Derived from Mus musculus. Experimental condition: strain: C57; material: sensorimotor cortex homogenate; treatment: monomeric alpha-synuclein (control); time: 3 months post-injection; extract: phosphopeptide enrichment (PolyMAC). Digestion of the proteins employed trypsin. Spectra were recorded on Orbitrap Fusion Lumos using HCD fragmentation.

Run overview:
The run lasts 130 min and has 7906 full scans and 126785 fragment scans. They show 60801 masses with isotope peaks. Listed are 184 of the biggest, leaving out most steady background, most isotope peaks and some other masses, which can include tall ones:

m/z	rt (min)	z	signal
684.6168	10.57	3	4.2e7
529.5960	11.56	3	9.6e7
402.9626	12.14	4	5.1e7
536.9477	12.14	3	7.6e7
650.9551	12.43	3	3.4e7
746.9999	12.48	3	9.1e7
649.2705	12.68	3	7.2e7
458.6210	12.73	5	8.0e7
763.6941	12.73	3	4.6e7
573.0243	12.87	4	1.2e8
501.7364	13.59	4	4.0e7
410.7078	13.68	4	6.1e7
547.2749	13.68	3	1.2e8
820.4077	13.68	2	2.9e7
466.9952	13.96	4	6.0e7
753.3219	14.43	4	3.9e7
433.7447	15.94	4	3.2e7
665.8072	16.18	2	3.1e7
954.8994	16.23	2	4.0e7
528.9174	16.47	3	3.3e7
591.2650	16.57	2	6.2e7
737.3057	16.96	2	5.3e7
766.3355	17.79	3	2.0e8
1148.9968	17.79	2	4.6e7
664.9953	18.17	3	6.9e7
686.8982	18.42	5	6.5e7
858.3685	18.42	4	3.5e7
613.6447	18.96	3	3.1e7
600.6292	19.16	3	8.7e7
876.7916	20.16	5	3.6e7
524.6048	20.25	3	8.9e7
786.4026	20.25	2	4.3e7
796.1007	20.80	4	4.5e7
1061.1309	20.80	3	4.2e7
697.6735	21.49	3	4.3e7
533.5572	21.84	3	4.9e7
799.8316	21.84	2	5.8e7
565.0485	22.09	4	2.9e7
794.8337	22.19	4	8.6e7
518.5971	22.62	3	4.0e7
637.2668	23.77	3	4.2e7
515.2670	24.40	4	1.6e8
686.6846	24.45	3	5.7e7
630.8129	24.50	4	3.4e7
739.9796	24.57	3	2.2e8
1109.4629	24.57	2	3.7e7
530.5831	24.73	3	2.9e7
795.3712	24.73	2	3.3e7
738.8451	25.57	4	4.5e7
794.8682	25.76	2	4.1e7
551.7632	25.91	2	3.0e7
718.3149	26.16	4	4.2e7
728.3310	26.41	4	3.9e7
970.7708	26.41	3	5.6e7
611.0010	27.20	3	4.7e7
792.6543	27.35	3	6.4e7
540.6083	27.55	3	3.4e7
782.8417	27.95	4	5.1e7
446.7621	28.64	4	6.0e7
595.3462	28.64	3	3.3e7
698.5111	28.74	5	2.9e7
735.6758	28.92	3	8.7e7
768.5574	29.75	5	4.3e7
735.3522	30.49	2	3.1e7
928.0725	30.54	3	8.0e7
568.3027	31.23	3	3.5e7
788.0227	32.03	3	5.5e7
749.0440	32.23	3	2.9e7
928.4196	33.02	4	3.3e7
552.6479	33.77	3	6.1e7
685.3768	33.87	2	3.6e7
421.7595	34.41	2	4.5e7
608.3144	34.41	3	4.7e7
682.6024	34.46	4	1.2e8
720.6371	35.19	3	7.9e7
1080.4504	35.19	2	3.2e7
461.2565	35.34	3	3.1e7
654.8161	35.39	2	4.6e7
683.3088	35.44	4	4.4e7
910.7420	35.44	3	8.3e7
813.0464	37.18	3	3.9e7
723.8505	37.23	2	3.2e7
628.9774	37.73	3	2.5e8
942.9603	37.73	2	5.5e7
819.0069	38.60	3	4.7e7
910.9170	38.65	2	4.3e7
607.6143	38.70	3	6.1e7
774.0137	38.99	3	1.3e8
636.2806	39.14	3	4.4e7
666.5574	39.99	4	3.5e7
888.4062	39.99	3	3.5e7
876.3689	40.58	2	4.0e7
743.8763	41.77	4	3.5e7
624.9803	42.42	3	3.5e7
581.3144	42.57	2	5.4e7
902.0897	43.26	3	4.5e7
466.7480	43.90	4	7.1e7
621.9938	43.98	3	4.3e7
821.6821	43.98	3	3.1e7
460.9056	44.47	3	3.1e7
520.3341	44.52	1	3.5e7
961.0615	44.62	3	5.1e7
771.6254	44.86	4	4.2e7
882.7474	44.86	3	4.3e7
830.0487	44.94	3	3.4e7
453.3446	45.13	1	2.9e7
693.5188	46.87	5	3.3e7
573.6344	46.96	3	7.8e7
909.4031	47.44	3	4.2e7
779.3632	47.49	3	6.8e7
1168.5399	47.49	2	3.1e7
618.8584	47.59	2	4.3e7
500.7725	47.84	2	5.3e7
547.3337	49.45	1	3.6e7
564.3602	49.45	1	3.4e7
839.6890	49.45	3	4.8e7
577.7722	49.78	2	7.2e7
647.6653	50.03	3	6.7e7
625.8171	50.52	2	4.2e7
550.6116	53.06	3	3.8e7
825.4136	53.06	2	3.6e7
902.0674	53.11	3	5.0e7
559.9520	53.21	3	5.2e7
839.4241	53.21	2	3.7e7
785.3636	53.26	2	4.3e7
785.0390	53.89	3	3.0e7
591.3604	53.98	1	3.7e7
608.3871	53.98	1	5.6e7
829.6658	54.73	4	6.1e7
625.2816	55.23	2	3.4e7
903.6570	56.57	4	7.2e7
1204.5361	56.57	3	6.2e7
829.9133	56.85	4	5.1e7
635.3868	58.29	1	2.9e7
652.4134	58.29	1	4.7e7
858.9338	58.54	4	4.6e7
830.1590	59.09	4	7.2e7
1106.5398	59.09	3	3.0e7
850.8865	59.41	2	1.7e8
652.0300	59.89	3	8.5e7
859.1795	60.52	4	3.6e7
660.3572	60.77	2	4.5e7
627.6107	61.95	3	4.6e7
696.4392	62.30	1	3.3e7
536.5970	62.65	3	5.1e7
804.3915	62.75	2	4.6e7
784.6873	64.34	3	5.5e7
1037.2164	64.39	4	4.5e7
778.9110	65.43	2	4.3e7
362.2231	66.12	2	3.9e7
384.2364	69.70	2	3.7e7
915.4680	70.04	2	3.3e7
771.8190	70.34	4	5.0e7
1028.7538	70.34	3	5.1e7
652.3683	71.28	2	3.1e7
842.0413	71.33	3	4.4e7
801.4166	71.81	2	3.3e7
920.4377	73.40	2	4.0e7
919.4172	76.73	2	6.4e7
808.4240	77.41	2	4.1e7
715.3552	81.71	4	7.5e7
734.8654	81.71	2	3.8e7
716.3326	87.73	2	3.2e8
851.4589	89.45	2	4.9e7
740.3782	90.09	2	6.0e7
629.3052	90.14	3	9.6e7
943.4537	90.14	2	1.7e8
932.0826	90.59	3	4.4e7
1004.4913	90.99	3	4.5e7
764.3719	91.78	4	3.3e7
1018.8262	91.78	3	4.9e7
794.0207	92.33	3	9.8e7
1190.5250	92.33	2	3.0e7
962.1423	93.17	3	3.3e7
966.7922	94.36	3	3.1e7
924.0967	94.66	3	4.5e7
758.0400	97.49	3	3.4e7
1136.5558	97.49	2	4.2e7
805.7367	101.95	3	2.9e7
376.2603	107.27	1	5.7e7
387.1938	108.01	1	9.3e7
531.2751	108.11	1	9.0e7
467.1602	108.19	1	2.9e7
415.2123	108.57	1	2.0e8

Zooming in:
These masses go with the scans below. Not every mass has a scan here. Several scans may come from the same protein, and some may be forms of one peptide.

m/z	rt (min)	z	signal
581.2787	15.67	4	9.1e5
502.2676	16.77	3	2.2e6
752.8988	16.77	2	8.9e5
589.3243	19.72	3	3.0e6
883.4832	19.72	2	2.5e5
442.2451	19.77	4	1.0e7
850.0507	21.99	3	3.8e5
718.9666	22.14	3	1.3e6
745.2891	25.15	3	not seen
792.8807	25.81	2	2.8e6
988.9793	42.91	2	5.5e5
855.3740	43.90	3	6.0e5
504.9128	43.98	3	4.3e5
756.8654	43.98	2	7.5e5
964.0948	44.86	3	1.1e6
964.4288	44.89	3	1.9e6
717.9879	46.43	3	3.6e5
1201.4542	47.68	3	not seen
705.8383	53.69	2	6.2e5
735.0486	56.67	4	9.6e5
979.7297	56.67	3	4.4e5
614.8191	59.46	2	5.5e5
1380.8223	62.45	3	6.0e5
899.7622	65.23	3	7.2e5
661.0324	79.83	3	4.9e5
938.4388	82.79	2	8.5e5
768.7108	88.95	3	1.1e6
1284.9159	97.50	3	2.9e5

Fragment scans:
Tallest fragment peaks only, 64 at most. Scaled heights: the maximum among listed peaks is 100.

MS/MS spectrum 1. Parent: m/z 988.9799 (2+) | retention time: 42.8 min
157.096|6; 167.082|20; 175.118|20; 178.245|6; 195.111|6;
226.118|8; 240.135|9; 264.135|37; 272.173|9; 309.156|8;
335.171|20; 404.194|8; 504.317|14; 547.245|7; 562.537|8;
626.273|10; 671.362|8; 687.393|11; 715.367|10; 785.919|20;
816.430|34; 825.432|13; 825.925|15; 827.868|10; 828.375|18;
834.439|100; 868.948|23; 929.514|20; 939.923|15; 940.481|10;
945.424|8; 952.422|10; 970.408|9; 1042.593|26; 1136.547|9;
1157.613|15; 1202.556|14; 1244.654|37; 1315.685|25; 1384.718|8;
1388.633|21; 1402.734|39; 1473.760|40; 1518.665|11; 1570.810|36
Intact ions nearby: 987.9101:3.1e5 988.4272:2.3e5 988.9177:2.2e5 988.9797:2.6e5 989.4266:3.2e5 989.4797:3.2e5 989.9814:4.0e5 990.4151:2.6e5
Possible sequences:
  AAS(ph)PPASASDLIEQQQKR	near certain, 99%
Labelled peaks: y(1) 175.118 | y(5) 687.393 | y(6) 816.430 | y(7) 929.514 | y(8) 1042.593 | y(9) 1157.613 | y(10) 1244.654 | y(11) 1315.685 | y(12) 1402.734 | y(13) 1473.760 | y(14) 1570.810 | y(14) 2+ 785.919 | y(15) 2+ 834.439 | y(12)-H2O 1384.718 | y(15)-H2O 2+ 825.432 | y(15)-NH3 2+ 825.925 | y(16)-H3PO4 2+ 868.948 | b(4)-H3PO4 309.156 | int. PP 195.111

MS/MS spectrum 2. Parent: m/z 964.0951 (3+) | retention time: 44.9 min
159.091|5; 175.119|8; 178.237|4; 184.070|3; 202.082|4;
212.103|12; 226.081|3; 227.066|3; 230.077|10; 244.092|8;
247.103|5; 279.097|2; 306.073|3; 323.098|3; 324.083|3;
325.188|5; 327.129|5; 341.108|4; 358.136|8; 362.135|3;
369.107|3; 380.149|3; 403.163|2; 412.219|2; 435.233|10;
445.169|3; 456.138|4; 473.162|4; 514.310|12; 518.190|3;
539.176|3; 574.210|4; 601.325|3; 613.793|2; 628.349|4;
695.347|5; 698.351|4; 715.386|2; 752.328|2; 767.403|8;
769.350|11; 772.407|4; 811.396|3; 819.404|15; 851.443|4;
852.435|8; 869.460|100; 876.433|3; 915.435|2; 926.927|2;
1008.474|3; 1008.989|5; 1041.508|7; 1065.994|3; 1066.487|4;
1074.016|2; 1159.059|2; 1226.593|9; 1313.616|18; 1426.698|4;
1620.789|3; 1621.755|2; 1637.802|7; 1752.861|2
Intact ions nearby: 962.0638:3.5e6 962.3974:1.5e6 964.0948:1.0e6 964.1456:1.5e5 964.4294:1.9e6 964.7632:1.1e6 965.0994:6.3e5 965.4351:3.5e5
Possible sequences:
  NDQDTWDYTNPNLSGQGDPGSNPNKR	near certain, 99%
Labelled peaks: y(1) 175.119 | y(4) 514.310 | y(5) 628.349 | y(6) 715.386 | y(7) 772.407 | y(8) 869.460 | y(8) 2+ 435.233 | y(10) 1041.508 | y(12) 1226.593 | y(12) 2+ 613.793 | y(13) 1313.616 | y(14) 1426.698 | y(16) 1637.802 | y(16) 2+ 819.404 | y(17) 2+ 876.433 | y(19) 2+ 1008.474 | y(20) 2+ 1065.994 | b(2) 230.077 | b(3) 358.136 | b(4) 473.162 | b(5) 574.210 | y(6)-NH3 698.351 | y(8)-H2O 851.443 | y(8)-NH3 852.435 | y(16)-NH3 1620.789 | b(3)-NH3 341.108 | b(4)-NH3 456.138 | a(2) 202.082 | a(4) 445.169 | int. NP 212.103 | int. DQ 244.092 | int. DY 279.097 | int. PNL 325.188 | int. GDPG 327.129 | int. DTW 403.163 | int. PNLS 412.219 | int. DTWD 518.190 | immonium W 159.091 | y(20) 2+ 13C 1066.487

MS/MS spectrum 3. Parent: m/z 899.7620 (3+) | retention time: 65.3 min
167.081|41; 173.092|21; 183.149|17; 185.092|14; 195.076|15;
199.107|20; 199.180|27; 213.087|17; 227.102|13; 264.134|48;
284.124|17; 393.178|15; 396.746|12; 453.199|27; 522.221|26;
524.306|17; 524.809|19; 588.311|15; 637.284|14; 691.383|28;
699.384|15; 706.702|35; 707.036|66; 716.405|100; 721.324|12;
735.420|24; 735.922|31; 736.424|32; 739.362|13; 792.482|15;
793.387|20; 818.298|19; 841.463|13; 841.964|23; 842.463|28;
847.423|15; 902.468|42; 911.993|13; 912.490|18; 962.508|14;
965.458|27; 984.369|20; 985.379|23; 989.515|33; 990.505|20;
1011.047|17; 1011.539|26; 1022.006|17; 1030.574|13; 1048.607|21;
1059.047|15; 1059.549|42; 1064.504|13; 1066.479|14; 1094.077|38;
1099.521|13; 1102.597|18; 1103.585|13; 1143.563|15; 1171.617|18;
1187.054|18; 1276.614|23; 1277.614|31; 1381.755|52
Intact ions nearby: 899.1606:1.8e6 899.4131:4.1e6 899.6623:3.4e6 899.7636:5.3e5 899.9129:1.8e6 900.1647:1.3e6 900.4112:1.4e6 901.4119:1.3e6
Possible sequences:
  LINSELGS(ph)PSRADPLSADYQPETR at M+1	long shot, 20%
  LINS(ph)ELGSPSRADPLSADYQPETR at M+1	long shot, 10%
  LINSELGSPS(ph)RADPLSADYQPETR at M+1	long shot, 5%
Labelled peaks for the first candidate: y(6) 793.387 | y(9) 1066.479 | y(11) 1276.614 | a(2) 199.180 | y(11) 13C 1277.614

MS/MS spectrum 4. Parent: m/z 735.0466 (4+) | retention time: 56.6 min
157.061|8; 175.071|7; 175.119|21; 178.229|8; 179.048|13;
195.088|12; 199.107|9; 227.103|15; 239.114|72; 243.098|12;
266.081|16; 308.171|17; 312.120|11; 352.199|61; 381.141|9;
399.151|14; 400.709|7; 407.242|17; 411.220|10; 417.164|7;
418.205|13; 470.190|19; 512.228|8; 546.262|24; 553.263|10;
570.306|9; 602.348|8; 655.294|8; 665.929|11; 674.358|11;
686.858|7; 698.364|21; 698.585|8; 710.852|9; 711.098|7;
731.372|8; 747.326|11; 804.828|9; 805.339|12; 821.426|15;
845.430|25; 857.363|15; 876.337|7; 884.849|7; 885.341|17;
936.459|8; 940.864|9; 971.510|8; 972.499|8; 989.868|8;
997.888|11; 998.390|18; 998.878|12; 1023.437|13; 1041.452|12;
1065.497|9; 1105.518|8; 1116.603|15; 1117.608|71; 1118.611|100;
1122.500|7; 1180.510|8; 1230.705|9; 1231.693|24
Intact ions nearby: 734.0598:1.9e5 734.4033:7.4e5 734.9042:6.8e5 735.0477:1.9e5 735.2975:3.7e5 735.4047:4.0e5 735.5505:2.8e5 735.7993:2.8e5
Possible sequences:
  GIHVYQFPEC(cam)DS(ph)DEDEDFKQQDR	near certain, 99%
Labelled peaks: y(1) 175.119 | y(3) 418.205 | y(4) 546.262 | y(5) 674.358 | y(6) 821.426 | y(6) 2+ 411.220 | y(7) 936.459 | y(8) 1065.497 | y(9) 1180.510 | y(10) 2+ 655.294 | b(3) 308.171 | b(4) 407.242 | b(5) 570.306 | b(6) 698.364 | b(7) 845.430 | y(13)-H3PO4 2+ 804.828 | y(14)-H3PO4 2+ 884.849 | y(16)-H3PO4 2+ 997.888 | y(16)-H3PO4 2+ 13C 998.390

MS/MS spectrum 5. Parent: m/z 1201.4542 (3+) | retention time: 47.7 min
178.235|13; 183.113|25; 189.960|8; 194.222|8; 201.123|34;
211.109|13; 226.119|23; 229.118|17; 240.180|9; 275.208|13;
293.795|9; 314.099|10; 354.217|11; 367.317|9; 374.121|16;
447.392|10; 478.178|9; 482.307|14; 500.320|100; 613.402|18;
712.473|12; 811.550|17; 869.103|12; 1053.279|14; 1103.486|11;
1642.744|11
Possible sequences:
  EVEEDS(ph)EDEEMSEDEDDS(ph)SGEEEVVIPQKK at M+1	long shot, 10%
  EVEEDS(ph)EDEEMSEDEDDSS(ph)GEEEVVIPQKK at M+1	long shot, 10%
  EVEEDSEDEEMS(ph)EDEDDS(ph)SGEEEVVIPQKK at M+1	long shot, 10%
  EVEEDSEDEEMS(ph)EDEDDSS(ph)GEEEVVIPQKK at M+1	long shot, 10%
Labelled peaks for the first candidate: y(2) 275.208 | y(4) 500.320 | y(5) 613.402 | y(6) 712.473 | b(2) 229.118 | y(4)-H2O 482.307 | b(2)-H2O 211.109 | a(2) 201.123 | int. PQ 226.119 | int. PQK 354.217 | int. EED 374.121

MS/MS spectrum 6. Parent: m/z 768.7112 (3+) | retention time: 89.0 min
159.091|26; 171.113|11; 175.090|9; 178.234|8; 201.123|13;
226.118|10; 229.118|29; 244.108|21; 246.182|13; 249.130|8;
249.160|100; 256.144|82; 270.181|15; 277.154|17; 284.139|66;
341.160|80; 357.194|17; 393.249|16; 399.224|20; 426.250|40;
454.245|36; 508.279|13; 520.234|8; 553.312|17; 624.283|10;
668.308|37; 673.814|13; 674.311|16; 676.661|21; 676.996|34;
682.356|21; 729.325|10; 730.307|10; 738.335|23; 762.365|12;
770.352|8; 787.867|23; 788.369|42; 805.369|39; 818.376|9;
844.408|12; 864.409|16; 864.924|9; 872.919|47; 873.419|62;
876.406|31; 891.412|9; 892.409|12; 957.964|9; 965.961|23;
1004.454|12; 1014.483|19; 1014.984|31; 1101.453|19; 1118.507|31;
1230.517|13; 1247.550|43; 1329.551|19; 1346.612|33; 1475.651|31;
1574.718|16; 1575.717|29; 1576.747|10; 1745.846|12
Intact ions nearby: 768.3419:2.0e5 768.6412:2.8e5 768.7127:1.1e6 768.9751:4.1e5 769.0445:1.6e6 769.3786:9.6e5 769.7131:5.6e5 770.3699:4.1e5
Possible sequences:
  LYPWGIVEVENQAHC(cam)DFVK	near certain, 99%
Labelled peaks: y(2) 246.182 | y(3) 393.249 | y(4) 508.279 | y(5) 668.308 | y(6) 805.369 | y(7) 876.406 | y(8) 1004.454 | y(9) 1118.507 | y(10) 1247.550 | y(10) 2+ 624.283 | y(11) 1346.612 | y(11) 2+ 673.814 | y(12) 1475.651 | y(12) 2+ 738.335 | y(13) 1574.718 | y(13) 2+ 787.867 | y(14) 2+ 844.408 | y(15) 2+ 872.919 | y(16) 2+ 965.961 | y(17) 2+ 1014.483 | y(17) 3+ 676.661 | b(2) 277.154 | y(10)-NH3 1230.517 | y(12)-H2O 2+ 729.325 | y(15)-NH3 2+ 864.409 | a(2) 249.160 | int. GI 171.113 | int. VE-CO 201.123 | int. VE 229.118 | int. WG 244.108 | int. PW-CO 256.144 | int. GIV 270.181 | int. PW 284.139 | int. PWG 341.160 | int. WGI 357.194 | int. GIVE 399.224 | int. PWGI 454.245 | int. PWGIV 553.312 | int. PWGIVE 682.356 | immonium W 159.091 | y(11) 2+ 13C 674.311 | y(17) 3+ 13C 676.996 | y(13) 2+ 13C 788.369 | y(15) 2+ 13C 873.419 | y(17) 2+ 13C 1014.984 | y(13) 13C 1575.717

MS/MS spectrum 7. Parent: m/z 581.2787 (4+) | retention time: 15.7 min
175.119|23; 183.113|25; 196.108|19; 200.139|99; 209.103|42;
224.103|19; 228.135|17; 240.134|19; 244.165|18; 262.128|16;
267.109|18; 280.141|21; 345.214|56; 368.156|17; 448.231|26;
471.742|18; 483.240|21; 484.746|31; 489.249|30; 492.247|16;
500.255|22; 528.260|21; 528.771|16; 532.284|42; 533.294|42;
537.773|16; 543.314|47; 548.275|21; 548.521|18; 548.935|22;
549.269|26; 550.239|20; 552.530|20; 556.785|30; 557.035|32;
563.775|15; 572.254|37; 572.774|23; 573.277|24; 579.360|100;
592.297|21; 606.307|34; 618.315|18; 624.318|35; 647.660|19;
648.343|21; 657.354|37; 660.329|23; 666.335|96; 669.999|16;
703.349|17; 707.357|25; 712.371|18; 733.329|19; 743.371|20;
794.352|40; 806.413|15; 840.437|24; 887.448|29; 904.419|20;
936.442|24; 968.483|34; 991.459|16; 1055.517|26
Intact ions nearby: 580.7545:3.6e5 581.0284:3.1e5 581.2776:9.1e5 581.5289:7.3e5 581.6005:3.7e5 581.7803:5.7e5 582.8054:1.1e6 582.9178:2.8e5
Possible sequences:
  NLGS(ph)PPKSPTHASPQHTQTEK	toss-up, 60%
  NLGSPPKS(ph)PTHASPQHTQTEK	long shot, 25%
Labelled peaks for the first candidate: y(5) 606.307 | y(6) 743.371 | y(8) 968.483 | y(8) 2+ 484.746 | y(9) 1055.517 | y(9) 2+ 528.260 | y(10) 2+ 563.775 | y(16) 2+ 887.448 | y(17) 3+ 624.318 | b(2) 228.135 | b(6)-H3PO4 548.275 | a(2) 200.139 | prec-H3PO4 4+ 556.785 | int. PKSPTH 648.343 | prec-H3PO4 4+ 13C 557.035

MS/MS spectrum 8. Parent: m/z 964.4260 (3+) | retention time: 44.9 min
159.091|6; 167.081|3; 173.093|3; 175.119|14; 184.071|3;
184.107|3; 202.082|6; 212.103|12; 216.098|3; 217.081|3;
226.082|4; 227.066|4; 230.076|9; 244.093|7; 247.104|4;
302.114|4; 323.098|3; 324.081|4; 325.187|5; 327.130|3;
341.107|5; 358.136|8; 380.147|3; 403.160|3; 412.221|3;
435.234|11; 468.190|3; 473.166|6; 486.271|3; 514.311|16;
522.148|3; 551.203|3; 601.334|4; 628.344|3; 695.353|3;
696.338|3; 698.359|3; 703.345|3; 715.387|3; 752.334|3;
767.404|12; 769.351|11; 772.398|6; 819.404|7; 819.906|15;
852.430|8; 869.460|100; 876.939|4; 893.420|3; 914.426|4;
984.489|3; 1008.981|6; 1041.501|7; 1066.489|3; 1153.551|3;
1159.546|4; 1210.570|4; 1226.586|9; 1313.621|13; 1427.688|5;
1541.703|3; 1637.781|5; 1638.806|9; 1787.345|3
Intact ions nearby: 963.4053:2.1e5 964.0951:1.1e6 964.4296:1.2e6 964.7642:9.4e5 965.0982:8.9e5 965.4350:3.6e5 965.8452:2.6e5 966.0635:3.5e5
Relative to scan 2, the neutral mass is about 0.99 Da heavier. Shared peaks include scan 2's y(7), y(8), y(8) 2+, y(10), y(12), y(13), y(16) and y(16) 2+. Moved by the same mass, divided by the ion's charge: that scan's y(19) 2+ to 1008.981, y(20) 2+ to 1066.489.
Possible sequences:
  NDQDTWDYTN(deam)PNLSGQGDPGSNPNKR	toss-up, 60%
  NDQDTWDYTNPN(deam)LSGQGDPGSNPNKR	long shot, 25%
Labelled peaks for the first candidate: y(1) 175.119 | y(4) 514.311 | y(5) 628.344 | y(6) 715.387 | y(7) 772.398 | y(8) 869.460 | y(8) 2+ 435.234 | y(9) 984.489 | y(10) 1041.501 | y(12) 1226.586 | y(13) 1313.621 | y(16) 1637.781 | y(16) 2+ 819.404 | y(19) 2+ 1008.981 | y(20) 2+ 1066.489 | b(2) 230.076 | b(3) 358.136 | b(4) 473.166 | y(6)-NH3 698.359 | y(8)-NH3 852.430 | b(3)-NH3 341.107 | a(2) 202.082 | int. PN-CO 184.107 | int. PN 212.103 | int. DQ-CO 216.098 | int. DT 217.081 | int. DQ 244.093 | int. WD 302.114 | int. PNL 325.187 | int. N(deam)PN 327.130 | int. DYT 380.147 | int. DTW 403.160 | int. PNLS 412.221 | immonium W 159.091

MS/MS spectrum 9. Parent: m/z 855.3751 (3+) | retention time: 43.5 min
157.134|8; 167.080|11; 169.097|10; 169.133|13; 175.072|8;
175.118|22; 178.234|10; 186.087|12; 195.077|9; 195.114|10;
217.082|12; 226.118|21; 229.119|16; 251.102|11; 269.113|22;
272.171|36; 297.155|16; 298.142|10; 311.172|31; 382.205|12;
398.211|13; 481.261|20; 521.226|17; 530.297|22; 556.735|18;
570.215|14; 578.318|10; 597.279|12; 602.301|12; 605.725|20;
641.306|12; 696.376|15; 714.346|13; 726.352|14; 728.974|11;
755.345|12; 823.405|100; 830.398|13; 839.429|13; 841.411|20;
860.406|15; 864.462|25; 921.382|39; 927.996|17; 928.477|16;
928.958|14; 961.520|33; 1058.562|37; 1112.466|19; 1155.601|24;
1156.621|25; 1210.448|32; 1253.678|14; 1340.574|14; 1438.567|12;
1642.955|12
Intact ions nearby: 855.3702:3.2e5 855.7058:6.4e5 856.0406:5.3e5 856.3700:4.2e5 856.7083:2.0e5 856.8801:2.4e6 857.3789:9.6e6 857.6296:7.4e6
Possible sequences:
  (ac)-MNS(ph)GT(ph)PPPSPSGPPPPPAPQPQAR	long shot, 35%
  (ac)-MNSGT(ph)PPPS(ph)PSGPPPPPAPQPQAR	long shot, 30%
  (ac)-MNSGTPPPS(ph)PS(ph)GPPPPPAPQPQAR	long shot, 10%
  (ac)-MNSGT(ph)PPPSPS(ph)GPPPPPAPQPQAR	long shot, 5%
Labelled peaks for the first candidate: y(1) 175.118 | y(6) 696.376 | y(8) 864.462 | y(9) 961.520 | y(9) 2+ 481.261 | y(10) 1058.562 | y(11) 1155.601 | y(11) 2+ 578.318 | y(17) 2+ 839.429

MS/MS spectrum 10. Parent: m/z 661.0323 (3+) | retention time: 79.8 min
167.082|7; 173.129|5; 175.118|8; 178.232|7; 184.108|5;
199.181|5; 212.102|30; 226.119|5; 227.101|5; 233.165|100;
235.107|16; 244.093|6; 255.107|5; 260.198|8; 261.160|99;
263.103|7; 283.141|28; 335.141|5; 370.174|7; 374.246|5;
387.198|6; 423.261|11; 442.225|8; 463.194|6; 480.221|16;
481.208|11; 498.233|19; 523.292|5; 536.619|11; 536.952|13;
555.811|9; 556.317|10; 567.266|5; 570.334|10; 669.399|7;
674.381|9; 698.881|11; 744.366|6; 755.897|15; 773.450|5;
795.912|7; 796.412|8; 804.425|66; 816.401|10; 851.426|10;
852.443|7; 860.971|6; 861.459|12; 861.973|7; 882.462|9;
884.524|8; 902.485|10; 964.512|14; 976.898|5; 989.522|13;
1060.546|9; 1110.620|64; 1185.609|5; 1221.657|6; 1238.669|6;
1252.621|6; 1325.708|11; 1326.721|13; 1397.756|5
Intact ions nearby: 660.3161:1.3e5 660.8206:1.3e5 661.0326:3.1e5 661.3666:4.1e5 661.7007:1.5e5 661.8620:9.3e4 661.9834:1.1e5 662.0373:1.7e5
Possible sequences:
  FLIPNASQPESKVFYLK	near certain, 99%
Labelled peaks: y(2) 260.198 | y(3) 423.261 | y(4) 570.334 | y(5) 669.399 | y(7) 884.524 | y(9) 1110.620 | y(9) 2+ 555.811 | y(10) 1238.669 | y(11) 1325.708 | y(12) 2+ 698.881 | y(13) 2+ 755.897 | y(14) 2+ 804.425 | y(14) 3+ 536.619 | y(15) 2+ 860.971 | b(2) 261.160 | b(3) 374.246 | b(15) 2+ 861.459 | y(10)-NH3 1221.657 | y(14)-NH3 2+ 795.912 | b(15)-H2O 2+ 852.443 | a(2) 233.165 | int. PN-CO 184.108 | int. PN 212.102 | int. QP 226.119 | int. PE 227.101 | int. PNA 283.141 | int. PNAS 370.174 | int. PNASQ 498.233 | int. VFYL 523.292 | y(14) 3+ 13C 536.952 | y(9) 2+ 13C 556.317 | y(14)-NH3 2+ 13C 796.412 | y(11) 13C 1326.721

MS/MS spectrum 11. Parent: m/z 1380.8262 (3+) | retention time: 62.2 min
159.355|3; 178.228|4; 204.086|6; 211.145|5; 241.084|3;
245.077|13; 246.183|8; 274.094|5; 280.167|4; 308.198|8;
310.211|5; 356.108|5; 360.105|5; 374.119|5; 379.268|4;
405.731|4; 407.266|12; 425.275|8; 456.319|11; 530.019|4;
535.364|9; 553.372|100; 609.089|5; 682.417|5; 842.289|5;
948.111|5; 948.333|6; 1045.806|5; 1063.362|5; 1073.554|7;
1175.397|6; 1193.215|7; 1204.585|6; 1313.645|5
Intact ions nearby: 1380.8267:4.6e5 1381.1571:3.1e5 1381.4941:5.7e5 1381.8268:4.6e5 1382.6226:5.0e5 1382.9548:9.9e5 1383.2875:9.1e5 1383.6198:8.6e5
Possible sequences:
  KEDSDEDEDEEDEDDS(ph)DEDEDDEEEDEFEPPIVK	toss-up, 50%
  KEDS(ph)DEDEDEEDEDDSDEDEDDEEEDEFEPPIVK	long shot, 10%
Labelled peaks for the first candidate: y(2) 246.183 | y(4) 456.319 | y(5) 553.372 | y(6) 682.417 | y(9) 1073.554 | b(8) 948.333 | b(9) 1063.362 | y(11)-H2O 1313.645 | b(10)-NH3 1175.397 | int. PI 211.145 | int. ED 245.077 | int. PPI 308.198 | int. PIV 310.211 | int. EDE-H2O 356.108 | int. DED 360.105 | int. EDE 374.119 | int. PPIV 407.266

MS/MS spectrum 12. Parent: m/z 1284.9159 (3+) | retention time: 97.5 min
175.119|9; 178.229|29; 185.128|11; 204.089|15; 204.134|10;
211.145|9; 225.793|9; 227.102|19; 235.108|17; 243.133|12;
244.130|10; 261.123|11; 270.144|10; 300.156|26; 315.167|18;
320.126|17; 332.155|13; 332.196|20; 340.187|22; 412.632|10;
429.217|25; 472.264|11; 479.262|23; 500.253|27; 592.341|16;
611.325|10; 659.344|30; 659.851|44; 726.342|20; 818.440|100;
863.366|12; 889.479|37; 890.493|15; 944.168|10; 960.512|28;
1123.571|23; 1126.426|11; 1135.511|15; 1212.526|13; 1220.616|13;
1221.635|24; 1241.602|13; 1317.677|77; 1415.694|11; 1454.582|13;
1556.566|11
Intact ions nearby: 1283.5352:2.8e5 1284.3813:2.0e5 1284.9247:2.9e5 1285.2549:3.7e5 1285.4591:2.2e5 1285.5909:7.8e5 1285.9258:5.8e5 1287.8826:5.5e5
Possible sequences:
  IADFGFSNEFTFGNKLDTFC(cam)GS(ph)PPYAAPELFQGK	likely, 65%
  IADFGFS(ph)NEFTFGNKLDTFC(cam)GSPPYAAPELFQGK	long shot, 10%
  IADFGFSNEFTFGNKLDT(ph)FC(cam)GSPPYAAPELFQGK	long shot, 10%
  IADFGFSNEFT(ph)FGNKLDTFC(cam)GSPPYAAPELFQGK	long shot, 5%
Labelled peaks for the first candidate: y(2) 204.134 | y(3) 332.196 | y(4) 479.262 | y(5) 592.341 | y(7) 818.440 | y(8) 889.479 | y(9) 960.512 | y(10) 1123.571 | y(11) 1220.616 | y(12) 1317.677 | y(12) 2+ 659.344 | b(2) 185.128 | b(3) 300.156 | y(3)-NH3 315.167 | b(4)-H2O 429.217 | b(11)-NH3 1212.526 | int. PE 227.102 | int. FS 235.108 | int. EL 243.133 | int. PY 261.123 | int. DFG 320.126 | int. PEL 340.187 | int. PPYAA 500.253 | y(12) 2+ 13C 659.851

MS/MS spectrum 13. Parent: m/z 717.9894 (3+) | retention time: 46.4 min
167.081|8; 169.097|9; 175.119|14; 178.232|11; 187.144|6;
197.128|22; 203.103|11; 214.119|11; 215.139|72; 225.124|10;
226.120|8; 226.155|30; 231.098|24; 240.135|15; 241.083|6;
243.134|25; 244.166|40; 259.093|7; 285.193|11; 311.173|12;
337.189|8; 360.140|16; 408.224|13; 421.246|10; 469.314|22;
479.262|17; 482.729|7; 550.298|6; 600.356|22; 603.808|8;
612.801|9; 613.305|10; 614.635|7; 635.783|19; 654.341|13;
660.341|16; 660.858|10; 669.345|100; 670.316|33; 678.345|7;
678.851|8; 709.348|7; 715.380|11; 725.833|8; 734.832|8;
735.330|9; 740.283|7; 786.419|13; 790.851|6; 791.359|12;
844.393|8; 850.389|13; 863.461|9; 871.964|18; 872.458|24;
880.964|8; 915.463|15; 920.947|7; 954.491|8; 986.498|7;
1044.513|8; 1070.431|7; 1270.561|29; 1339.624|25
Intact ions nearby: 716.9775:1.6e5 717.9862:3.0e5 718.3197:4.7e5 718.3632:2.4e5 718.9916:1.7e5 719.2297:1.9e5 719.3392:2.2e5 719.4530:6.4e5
Possible sequences:
  EIITEEPS(ph)EEEADMPKPK	near certain, 99%
Labelled peaks: y(2) 244.166 | y(4) 469.314 | y(5) 600.356 | y(6) 715.380 | y(7) 786.419 | y(8) 915.463 | y(9) 1044.513 | b(2) 243.134 | y(2)-H2O 226.155 | y(12)-H3PO4 1339.624 | y(12)-H3PO4 2+ 670.316 | y(13)-H3PO4 2+ 734.832 | b(2)-H2O 225.124 | a(2) 215.139 | int. TEE 360.140 | y(13)-H3PO4 2+ 13C 735.330

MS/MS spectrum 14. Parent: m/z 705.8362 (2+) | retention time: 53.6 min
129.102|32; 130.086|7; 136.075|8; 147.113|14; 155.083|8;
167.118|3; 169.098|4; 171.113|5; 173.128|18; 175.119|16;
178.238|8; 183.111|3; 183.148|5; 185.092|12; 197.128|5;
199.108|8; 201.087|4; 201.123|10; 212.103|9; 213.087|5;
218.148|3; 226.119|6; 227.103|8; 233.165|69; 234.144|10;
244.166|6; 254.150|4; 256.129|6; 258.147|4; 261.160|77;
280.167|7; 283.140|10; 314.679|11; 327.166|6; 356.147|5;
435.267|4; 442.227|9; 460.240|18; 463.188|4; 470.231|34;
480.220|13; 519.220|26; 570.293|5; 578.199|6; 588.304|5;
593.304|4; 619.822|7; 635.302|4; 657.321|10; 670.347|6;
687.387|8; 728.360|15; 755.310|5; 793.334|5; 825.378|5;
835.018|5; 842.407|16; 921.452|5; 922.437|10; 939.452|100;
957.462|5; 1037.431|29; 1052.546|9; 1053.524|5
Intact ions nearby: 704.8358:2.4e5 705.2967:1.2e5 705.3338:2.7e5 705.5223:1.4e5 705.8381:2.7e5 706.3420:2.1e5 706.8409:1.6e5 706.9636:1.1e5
Possible sequences:
  FLIPNAS(ph)QPESK	near certain, 99%
Labelled peaks: y(1) 147.113 | y(2) 234.144 | y(4) 460.240 | y(5) 588.304 | y(9) 1037.431 | y(9) 2+ 519.220 | b(2) 261.160 | y(1)-H2O 129.102 | y(1)-NH3 130.086 | y(4)-H2O 442.227 | y(5)-H2O 570.293 | y(6)-H3PO4 657.321 | y(7)-H3PO4 728.360 | y(8)-H3PO4 842.407 | y(9)-H3PO4 939.452 | y(9)-H3PO4 2+ 470.231 | y(10)-H3PO4 1052.546 | a(2) 233.165 | int. PE-CO 199.108 | int. PN 212.103 | int. QP 226.119 | int. PE 227.103 | int. PNA 283.140 | int. PNAS(ph)Q 578.199

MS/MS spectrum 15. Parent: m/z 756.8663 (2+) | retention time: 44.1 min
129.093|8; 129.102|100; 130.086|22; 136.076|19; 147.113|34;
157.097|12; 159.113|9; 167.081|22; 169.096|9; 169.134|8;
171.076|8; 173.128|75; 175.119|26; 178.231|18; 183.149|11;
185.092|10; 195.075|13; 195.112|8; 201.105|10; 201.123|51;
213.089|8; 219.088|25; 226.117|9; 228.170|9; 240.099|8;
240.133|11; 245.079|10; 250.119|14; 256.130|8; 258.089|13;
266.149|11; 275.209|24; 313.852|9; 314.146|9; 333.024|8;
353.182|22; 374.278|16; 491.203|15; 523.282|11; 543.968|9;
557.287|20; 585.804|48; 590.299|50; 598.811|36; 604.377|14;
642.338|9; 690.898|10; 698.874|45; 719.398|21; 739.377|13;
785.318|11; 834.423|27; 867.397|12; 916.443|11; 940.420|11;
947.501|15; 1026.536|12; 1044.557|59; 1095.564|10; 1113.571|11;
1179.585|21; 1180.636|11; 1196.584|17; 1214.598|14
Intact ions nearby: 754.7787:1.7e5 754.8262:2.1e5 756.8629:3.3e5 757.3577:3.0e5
Possible sequences:
  SLTS(ph)PLDDTEVKK	near certain, 98%
Labelled peaks: y(1) 147.113 | y(2) 275.209 | y(3) 374.278 | y(5) 604.377 | y(6) 719.398 | y(7) 834.423 | y(8) 947.501 | y(9) 1044.557 | b(2) 201.123 | y(1)-H2O 129.102 | y(1)-NH3 130.086 | y(9)-H2O 1026.536 | y(10)-H3PO4 1113.571 | y(10)-H3PO4 2+ 557.287 | a(2) 173.128

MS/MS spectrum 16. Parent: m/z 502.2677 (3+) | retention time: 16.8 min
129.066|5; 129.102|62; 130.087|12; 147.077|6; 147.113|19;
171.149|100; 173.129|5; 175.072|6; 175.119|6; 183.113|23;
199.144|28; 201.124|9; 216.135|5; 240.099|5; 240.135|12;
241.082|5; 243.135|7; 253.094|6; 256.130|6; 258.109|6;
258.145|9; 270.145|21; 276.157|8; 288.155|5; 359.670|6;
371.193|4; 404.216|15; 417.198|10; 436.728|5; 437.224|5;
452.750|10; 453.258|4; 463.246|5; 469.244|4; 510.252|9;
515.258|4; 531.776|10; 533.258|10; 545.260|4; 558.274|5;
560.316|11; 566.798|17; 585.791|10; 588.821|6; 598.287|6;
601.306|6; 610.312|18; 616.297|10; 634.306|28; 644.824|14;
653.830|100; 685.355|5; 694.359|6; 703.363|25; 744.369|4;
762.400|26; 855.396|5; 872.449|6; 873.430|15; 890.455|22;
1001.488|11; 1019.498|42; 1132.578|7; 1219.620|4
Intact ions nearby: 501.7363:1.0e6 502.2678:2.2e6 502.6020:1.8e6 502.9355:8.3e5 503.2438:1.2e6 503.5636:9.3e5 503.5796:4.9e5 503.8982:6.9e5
Possible sequences:
  VVSSIEQKTEGAEK	near certain, 99%
Labelled peaks: y(1) 147.113 | y(2) 276.157 | y(4) 404.216 | y(5) 533.258 | y(6) 634.306 | y(7) 762.400 | y(8) 890.455 | y(9) 1019.498 | y(9) 2+ 510.252 | y(10) 1132.578 | y(10) 2+ 566.798 | y(11) 1219.620 | y(11) 2+ 610.312 | y(12) 2+ 653.830 | y(13) 2+ 703.363 | y(13) 3+ 469.244 | b(2) 199.144 | y(1)-H2O 129.102 | y(1)-NH3 130.087 | y(2)-H2O 258.145 | y(6)-H2O 616.297 | y(8)-H2O 872.449 | y(8)-NH3 873.430 | y(8)-H2O 2+ 436.728 | y(8)-NH3 2+ 437.224 | y(9)-H2O 1001.488 | y(11)-H2O 2+ 601.306 | y(12)-H2O 2+ 644.824 | y(13)-H2O 2+ 694.359 | a(2) 171.149 | int. GA 129.066 | int. SS-CO 147.077 | int. SI-CO 173.129 | int. SS 175.072 | int. SI-H2O 183.113 | int. SI 201.124 | int. EQ-H2O 240.099 | int. IE 243.135 | int. EQ 258.109 | int. SSI-H2O 270.145 | int. SSI 288.155 | int. IEQ 371.193 | int. SSIE 417.198

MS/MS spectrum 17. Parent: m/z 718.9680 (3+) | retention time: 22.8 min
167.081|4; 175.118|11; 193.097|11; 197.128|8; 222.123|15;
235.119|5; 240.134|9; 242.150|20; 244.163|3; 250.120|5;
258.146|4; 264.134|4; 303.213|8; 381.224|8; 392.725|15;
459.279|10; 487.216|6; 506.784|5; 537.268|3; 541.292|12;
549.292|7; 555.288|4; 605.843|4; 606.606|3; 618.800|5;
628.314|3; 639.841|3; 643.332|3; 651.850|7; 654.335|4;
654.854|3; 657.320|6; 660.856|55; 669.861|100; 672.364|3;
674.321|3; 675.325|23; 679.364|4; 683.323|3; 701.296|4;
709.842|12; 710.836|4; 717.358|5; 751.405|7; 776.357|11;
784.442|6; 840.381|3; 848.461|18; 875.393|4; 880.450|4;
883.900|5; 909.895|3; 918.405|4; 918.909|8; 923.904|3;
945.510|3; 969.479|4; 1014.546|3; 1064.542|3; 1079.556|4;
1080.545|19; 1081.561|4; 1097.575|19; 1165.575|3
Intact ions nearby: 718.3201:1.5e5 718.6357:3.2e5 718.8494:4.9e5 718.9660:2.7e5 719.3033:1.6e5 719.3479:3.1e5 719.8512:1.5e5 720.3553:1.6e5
Possible sequences:
  GYS(ph)SQDAEEQDREFEKR at M+1	toss-up, 60%
  GY(ph)SSQDAEEQDREFEKR at M+1	long shot, 25%
Labelled peaks for the first candidate: y(1) 175.118 | y(2) 303.213 | y(9) 2+ 618.800 | y(10) 2+ 683.323 | y(12) 2+ 776.357 | y(13) 2+ 840.381 | y(14) 2+ 883.900 | y(10)-H2O 2+ 674.321 | y(11)-H2O 2+ 709.842 | y(14)-NH3 2+ 875.393 | y(15)-H3PO4 2+ 918.405 | a(2) 193.097 | y(15)-H3PO4 2+ 13C 918.909

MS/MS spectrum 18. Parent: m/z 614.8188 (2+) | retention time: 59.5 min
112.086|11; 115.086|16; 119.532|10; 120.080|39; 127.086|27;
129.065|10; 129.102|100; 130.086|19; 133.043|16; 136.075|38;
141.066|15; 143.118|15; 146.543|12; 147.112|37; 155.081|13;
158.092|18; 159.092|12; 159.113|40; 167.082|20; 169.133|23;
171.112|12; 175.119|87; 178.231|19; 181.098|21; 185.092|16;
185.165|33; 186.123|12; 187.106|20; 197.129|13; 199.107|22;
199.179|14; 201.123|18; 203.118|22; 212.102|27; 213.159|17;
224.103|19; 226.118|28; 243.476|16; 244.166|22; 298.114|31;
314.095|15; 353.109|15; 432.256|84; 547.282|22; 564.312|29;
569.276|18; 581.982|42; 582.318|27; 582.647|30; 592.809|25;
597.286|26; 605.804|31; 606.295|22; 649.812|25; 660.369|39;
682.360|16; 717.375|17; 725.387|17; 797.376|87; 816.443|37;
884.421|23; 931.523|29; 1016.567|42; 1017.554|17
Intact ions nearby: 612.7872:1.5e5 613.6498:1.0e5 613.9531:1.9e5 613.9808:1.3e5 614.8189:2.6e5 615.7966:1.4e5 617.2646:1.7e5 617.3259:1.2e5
Possible sequences:
  RAEPDLDEKR	very likely, 90%
Labelled peaks: y(1) 175.119 | y(3) 432.256 | y(4) 547.282 | y(5) 660.369 | b(5) 569.276 | b(6) 682.360 | b(7) 797.376 | y(1)-NH3 158.092 | prec-H2O 2+ 605.804 | prec-NH3 2+ 606.295 | immonium R-NH3 112.086

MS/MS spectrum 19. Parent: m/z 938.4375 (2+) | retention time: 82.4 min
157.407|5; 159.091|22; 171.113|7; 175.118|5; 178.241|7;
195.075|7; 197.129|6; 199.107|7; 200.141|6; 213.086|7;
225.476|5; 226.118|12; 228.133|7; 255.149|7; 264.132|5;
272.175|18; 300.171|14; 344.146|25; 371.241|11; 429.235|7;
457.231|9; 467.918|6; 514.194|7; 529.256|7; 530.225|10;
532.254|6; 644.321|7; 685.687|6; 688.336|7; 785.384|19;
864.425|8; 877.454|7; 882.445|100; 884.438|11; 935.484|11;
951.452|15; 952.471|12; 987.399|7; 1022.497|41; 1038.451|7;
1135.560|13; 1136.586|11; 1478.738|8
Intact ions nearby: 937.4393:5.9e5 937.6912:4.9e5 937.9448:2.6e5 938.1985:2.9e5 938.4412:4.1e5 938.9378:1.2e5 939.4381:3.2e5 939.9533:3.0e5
Possible sequences:
  WLDDLLAS(ph)PPPNSGSAR	near certain, 99%
Labelled peaks: y(1) 175.118 | y(7) 688.336 | y(8) 785.384 | y(9) 882.445 | b(2) 300.171 | b(4) 530.225 | y(9)-H2O 864.425 | y(10)-H3PO4 951.452 | y(11)-H3PO4 1022.497 | y(15)-H3PO4 1478.738 | a(2) 272.175 | int. LDD 344.146 | int. LDDL 457.231 | immonium W 159.091

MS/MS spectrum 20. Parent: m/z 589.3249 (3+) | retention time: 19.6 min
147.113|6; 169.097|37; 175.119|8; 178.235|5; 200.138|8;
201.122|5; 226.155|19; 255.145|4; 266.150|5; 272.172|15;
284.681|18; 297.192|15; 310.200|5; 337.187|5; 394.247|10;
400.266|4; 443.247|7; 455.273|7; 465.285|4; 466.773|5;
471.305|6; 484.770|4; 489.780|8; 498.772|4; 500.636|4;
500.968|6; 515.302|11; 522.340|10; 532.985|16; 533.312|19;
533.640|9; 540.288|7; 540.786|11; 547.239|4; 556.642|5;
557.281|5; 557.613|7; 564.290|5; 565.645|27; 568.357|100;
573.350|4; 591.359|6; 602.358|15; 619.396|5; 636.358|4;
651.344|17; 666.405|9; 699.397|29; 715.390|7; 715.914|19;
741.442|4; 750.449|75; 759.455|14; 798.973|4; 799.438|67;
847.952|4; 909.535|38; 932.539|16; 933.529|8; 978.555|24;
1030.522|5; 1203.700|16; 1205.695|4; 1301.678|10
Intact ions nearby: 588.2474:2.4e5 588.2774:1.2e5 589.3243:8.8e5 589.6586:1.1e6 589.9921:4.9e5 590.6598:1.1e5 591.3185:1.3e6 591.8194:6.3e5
Possible sequences:
  APPAKPKS(ph)PLMPAKPR	near certain, 99%
Labelled peaks: y(1) 175.119 | y(2) 272.172 | y(3) 400.266 | y(4) 471.305 | y(5) 568.357 | y(5) 2+ 284.681 | y(6) 699.397 | y(8) 909.535 | y(8) 2+ 455.273 | y(11) 1301.678 | y(11) 2+ 651.344 | y(12) 2+ 715.390 | y(14) 2+ 799.438 | y(15) 3+ 565.645 | b(2) 169.097 | b(3) 266.150 | b(4) 337.187 | b(5) 465.285 | y(2)-NH3 255.145 | y(9)-H3PO4 978.555 | y(9)-H3PO4 2+ 489.780 | y(11)-H3PO4 1203.700 | y(11)-H3PO4 2+ 602.358 | y(12)-H3PO4 2+ 666.405 | y(14)-H3PO4 2+ 750.449 | y(15)-H3PO4 2+ 798.973 | b(8)-H3PO4 759.455 | int. AK 200.138 | int. KP 226.155 | int. PAK 297.192 | int. PPAK 394.247 | int. PAKPK 522.340 | int. PPAKPK 619.396

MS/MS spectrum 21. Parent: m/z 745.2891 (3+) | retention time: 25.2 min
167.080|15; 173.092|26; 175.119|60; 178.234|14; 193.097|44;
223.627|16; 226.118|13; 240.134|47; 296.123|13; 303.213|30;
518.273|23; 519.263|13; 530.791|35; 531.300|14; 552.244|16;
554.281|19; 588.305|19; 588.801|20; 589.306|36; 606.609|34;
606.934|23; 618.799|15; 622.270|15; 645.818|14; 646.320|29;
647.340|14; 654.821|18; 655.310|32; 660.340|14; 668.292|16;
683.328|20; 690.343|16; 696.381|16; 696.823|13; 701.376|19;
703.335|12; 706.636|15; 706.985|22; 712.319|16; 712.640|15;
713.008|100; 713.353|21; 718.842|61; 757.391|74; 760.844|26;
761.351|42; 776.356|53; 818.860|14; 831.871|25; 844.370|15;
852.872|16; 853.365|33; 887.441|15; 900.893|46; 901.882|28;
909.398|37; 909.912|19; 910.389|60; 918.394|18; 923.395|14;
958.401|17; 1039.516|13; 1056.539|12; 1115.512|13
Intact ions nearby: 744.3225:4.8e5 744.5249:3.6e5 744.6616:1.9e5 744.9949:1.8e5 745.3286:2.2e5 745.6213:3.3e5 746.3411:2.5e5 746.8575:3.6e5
Possible sequences:
  GYS(ph)S(ph)QDAEEQDREFEKR	very likely, 85%
  GY(ph)S(ph)SQDAEEQDREFEKR	long shot, 5%
Labelled peaks for the first candidate: y(1) 175.119 | y(2) 303.213 | y(8) 2+ 554.281 | y(9) 2+ 618.799 | y(10) 2+ 683.328 | y(11) 2+ 718.842 | y(12) 2+ 776.356 | y(13)-NH3 2+ 831.871 | y(15)-H3PO4 2+ 958.401 | a(2) 193.097

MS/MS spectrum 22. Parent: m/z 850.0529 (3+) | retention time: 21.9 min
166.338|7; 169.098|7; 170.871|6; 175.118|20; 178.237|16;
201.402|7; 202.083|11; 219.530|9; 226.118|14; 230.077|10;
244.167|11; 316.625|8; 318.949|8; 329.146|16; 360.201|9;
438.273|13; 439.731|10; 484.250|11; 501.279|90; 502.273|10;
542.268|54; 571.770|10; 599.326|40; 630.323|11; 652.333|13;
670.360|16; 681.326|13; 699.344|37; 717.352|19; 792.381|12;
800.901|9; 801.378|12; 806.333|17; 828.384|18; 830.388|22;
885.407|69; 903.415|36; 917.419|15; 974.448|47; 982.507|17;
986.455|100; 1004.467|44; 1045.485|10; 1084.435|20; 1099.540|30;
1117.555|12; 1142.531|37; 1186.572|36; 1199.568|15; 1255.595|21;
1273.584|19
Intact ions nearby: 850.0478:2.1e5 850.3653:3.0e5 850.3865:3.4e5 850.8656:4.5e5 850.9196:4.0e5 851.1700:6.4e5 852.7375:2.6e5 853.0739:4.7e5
Possible sequences:
  RSTAGS(ph)PPAAAGSGTGPAGSC(cam)APAAGAGR	likely, 70%
  RS(ph)TAGSPPAAAGSGTGPAGSC(cam)APAAGAGR	long shot, 10%
  RST(ph)AGSPPAAAGSGTGPAGSC(cam)APAAGAGR	long shot, 5%
Labelled peaks for the first candidate: y(1) 175.118 | y(4) 360.201 | y(6) 502.273 | y(7) 599.326 | y(8) 670.360 | y(9) 830.388 | y(10) 917.419 | y(11) 974.448 | y(12) 1045.485 | y(13) 1142.531 | y(13) 2+ 571.770 | y(14) 1199.568 | b(6)-H3PO4 542.268 | b(10)-H3PO4 2+ 439.731 | int. GSG 202.083 | int. GPA 226.118

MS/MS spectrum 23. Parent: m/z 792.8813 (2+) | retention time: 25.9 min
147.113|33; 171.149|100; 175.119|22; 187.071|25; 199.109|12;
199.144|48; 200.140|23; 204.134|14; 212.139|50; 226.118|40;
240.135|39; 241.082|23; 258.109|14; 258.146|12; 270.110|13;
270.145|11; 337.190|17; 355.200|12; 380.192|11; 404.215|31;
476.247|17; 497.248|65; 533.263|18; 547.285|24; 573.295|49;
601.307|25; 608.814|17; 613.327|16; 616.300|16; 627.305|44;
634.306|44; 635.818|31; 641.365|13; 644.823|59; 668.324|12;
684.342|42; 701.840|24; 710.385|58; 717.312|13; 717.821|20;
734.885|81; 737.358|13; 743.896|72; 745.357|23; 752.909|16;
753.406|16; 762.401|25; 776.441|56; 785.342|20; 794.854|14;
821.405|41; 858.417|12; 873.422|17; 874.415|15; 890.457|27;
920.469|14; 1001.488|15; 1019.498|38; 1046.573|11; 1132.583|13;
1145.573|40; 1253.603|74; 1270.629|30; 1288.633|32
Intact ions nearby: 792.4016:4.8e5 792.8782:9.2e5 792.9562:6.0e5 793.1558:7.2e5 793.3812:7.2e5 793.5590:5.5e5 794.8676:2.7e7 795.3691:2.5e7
Relative to scan 16, this peptide measures about 79.97 Da heavier. Recurring here: scan 16's y(1), y(4), y(5), y(6), y(7), y(8), y(9) and y(10).
Possible sequences:
  VVSS(ph)IEQKTEGAEK	very likely, 90%
  VVS(ph)SIEQKTEGAEK	long shot, 10%
Labelled peaks for the first candidate: y(1) 147.113 | y(4) 404.215 | y(5) 533.263 | y(6) 634.306 | y(7) 762.401 | y(8) 890.457 | y(9) 1019.498 | y(10) 1132.583 | b(2) 199.144 | y(2)-H2O 258.146 | y(6)-H2O 616.300 | y(8)-NH3 873.422 | y(9)-H2O 1001.488 | y(11)-H3PO4 2+ 601.307 | y(12)-H3PO4 1288.633 | y(12)-H3PO4 2+ 644.823 | b(4)-H3PO4 355.200 | a(2) 171.149 | prec-H3PO4 2+ 743.896 | int. EGA 258.109

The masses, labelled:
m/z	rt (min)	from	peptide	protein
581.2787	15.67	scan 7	NLGS(ph)PPKSPTHASPQHTQTEK (site uncertain)	Bltp3b
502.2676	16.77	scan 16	VVSSIEQKTEGAEK	Ywhaz
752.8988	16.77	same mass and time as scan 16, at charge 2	VVSSIEQKTEGAEK	Ywhaz
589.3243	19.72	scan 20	APPAKPKS(ph)PLMPAKPR	Mobp
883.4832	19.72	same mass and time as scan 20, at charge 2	APPAKPKS(ph)PLMPAKPR	Mobp
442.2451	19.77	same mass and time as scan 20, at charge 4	APPAKPKS(ph)PLMPAKPR	Mobp
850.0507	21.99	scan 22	RSTAGS(ph)PPAAAGSGTGPAGSC(cam)APAAGAGR (site uncertain)	Glcci1
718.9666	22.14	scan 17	GYS(ph)SQDAEEQDREFEKR at M+1 (site uncertain)	Tnks1bp1
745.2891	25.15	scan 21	GYS(ph)S(ph)QDAEEQDREFEKR (site uncertain)	Tnks1bp1
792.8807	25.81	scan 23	VVSS(ph)IEQKTEGAEK (site uncertain)	Ywhaz
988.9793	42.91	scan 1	AAS(ph)PPASASDLIEQQQKR	Strip1
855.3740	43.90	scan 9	(ac)-MNS(ph)GT(ph)PPPSPSGPPPPPAPQPQAR (only a guess)	Wfs1, if the peptide is right
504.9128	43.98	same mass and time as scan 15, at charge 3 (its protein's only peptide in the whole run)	SLTS(ph)PLDDTEVKK	Vapb (rests on one peptide)
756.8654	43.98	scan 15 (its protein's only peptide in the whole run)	SLTS(ph)PLDDTEVKK	Vapb (rests on one peptide)
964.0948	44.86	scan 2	NDQDTWDYTNPNLSGQGDPGSNPNKR	Hnrnpl
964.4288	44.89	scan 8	NDQDTWDYTN(deam)PNLSGQGDPGSNPNKR (site uncertain)	Hnrnpl
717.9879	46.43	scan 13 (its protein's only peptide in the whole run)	EIITEEPS(ph)EEEADMPKPK	Ddx21 (rests on one peptide)
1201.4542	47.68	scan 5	EVEEDS(ph)EDEEMSEDEDDS(ph)SGEEEVVIPQKK at M+1 (only a guess)	Ncl, if the peptide is right
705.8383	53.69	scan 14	FLIPNAS(ph)QPESK	Ywhaz
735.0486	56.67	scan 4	GIHVYQFPEC(cam)DS(ph)DEDEDFKQQDR	Septin5
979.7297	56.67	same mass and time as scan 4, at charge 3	GIHVYQFPEC(cam)DS(ph)DEDEDFKQQDR	Septin5
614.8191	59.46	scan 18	RAEPDLDEKR	Hgsnat
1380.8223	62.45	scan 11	KEDSDEDEDEEDEDDS(ph)DEDEDDEEEDEFEPPIVK (uncertain)	Ncl, if the peptide is right
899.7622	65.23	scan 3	LINSELGS(ph)PSRADPLSADYQPETR at M+1 (only a guess)	Hgsnat, if the peptide is right
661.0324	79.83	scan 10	FLIPNASQPESKVFYLK	Ywhaz
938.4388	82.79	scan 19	WLDDLLAS(ph)PPPNSGSAR	Tnks1bp1
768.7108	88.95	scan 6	LYPWGIVEVENQAHC(cam)DFVK	Septin5
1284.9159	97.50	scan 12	IADFGFSNEFTFGNKLDTFC(cam)GS(ph)PPYAAPELFQGK (site uncertain)	Mark2

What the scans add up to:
- Scans 4 and 6: 2 peptides of Septin-5 (Septin5, Q9Z2Q6). These scans cover residues 214-236 and 264-282 of its 369 residues.
- Scans 10, 14, 16 and 23: 3 peptides of 14-3-3 protein zeta/delta (Ywhaz, P63101). These scans cover residues 61-74 and 104-120 of its 245 residues.
- Scans 17, 19 and 21: 2 peptides of 182 kDa tankyrase-1-binding protein (Tnks1bp1, P58871). These scans cover residues 685-701 and 909-925 of its 1720 residues.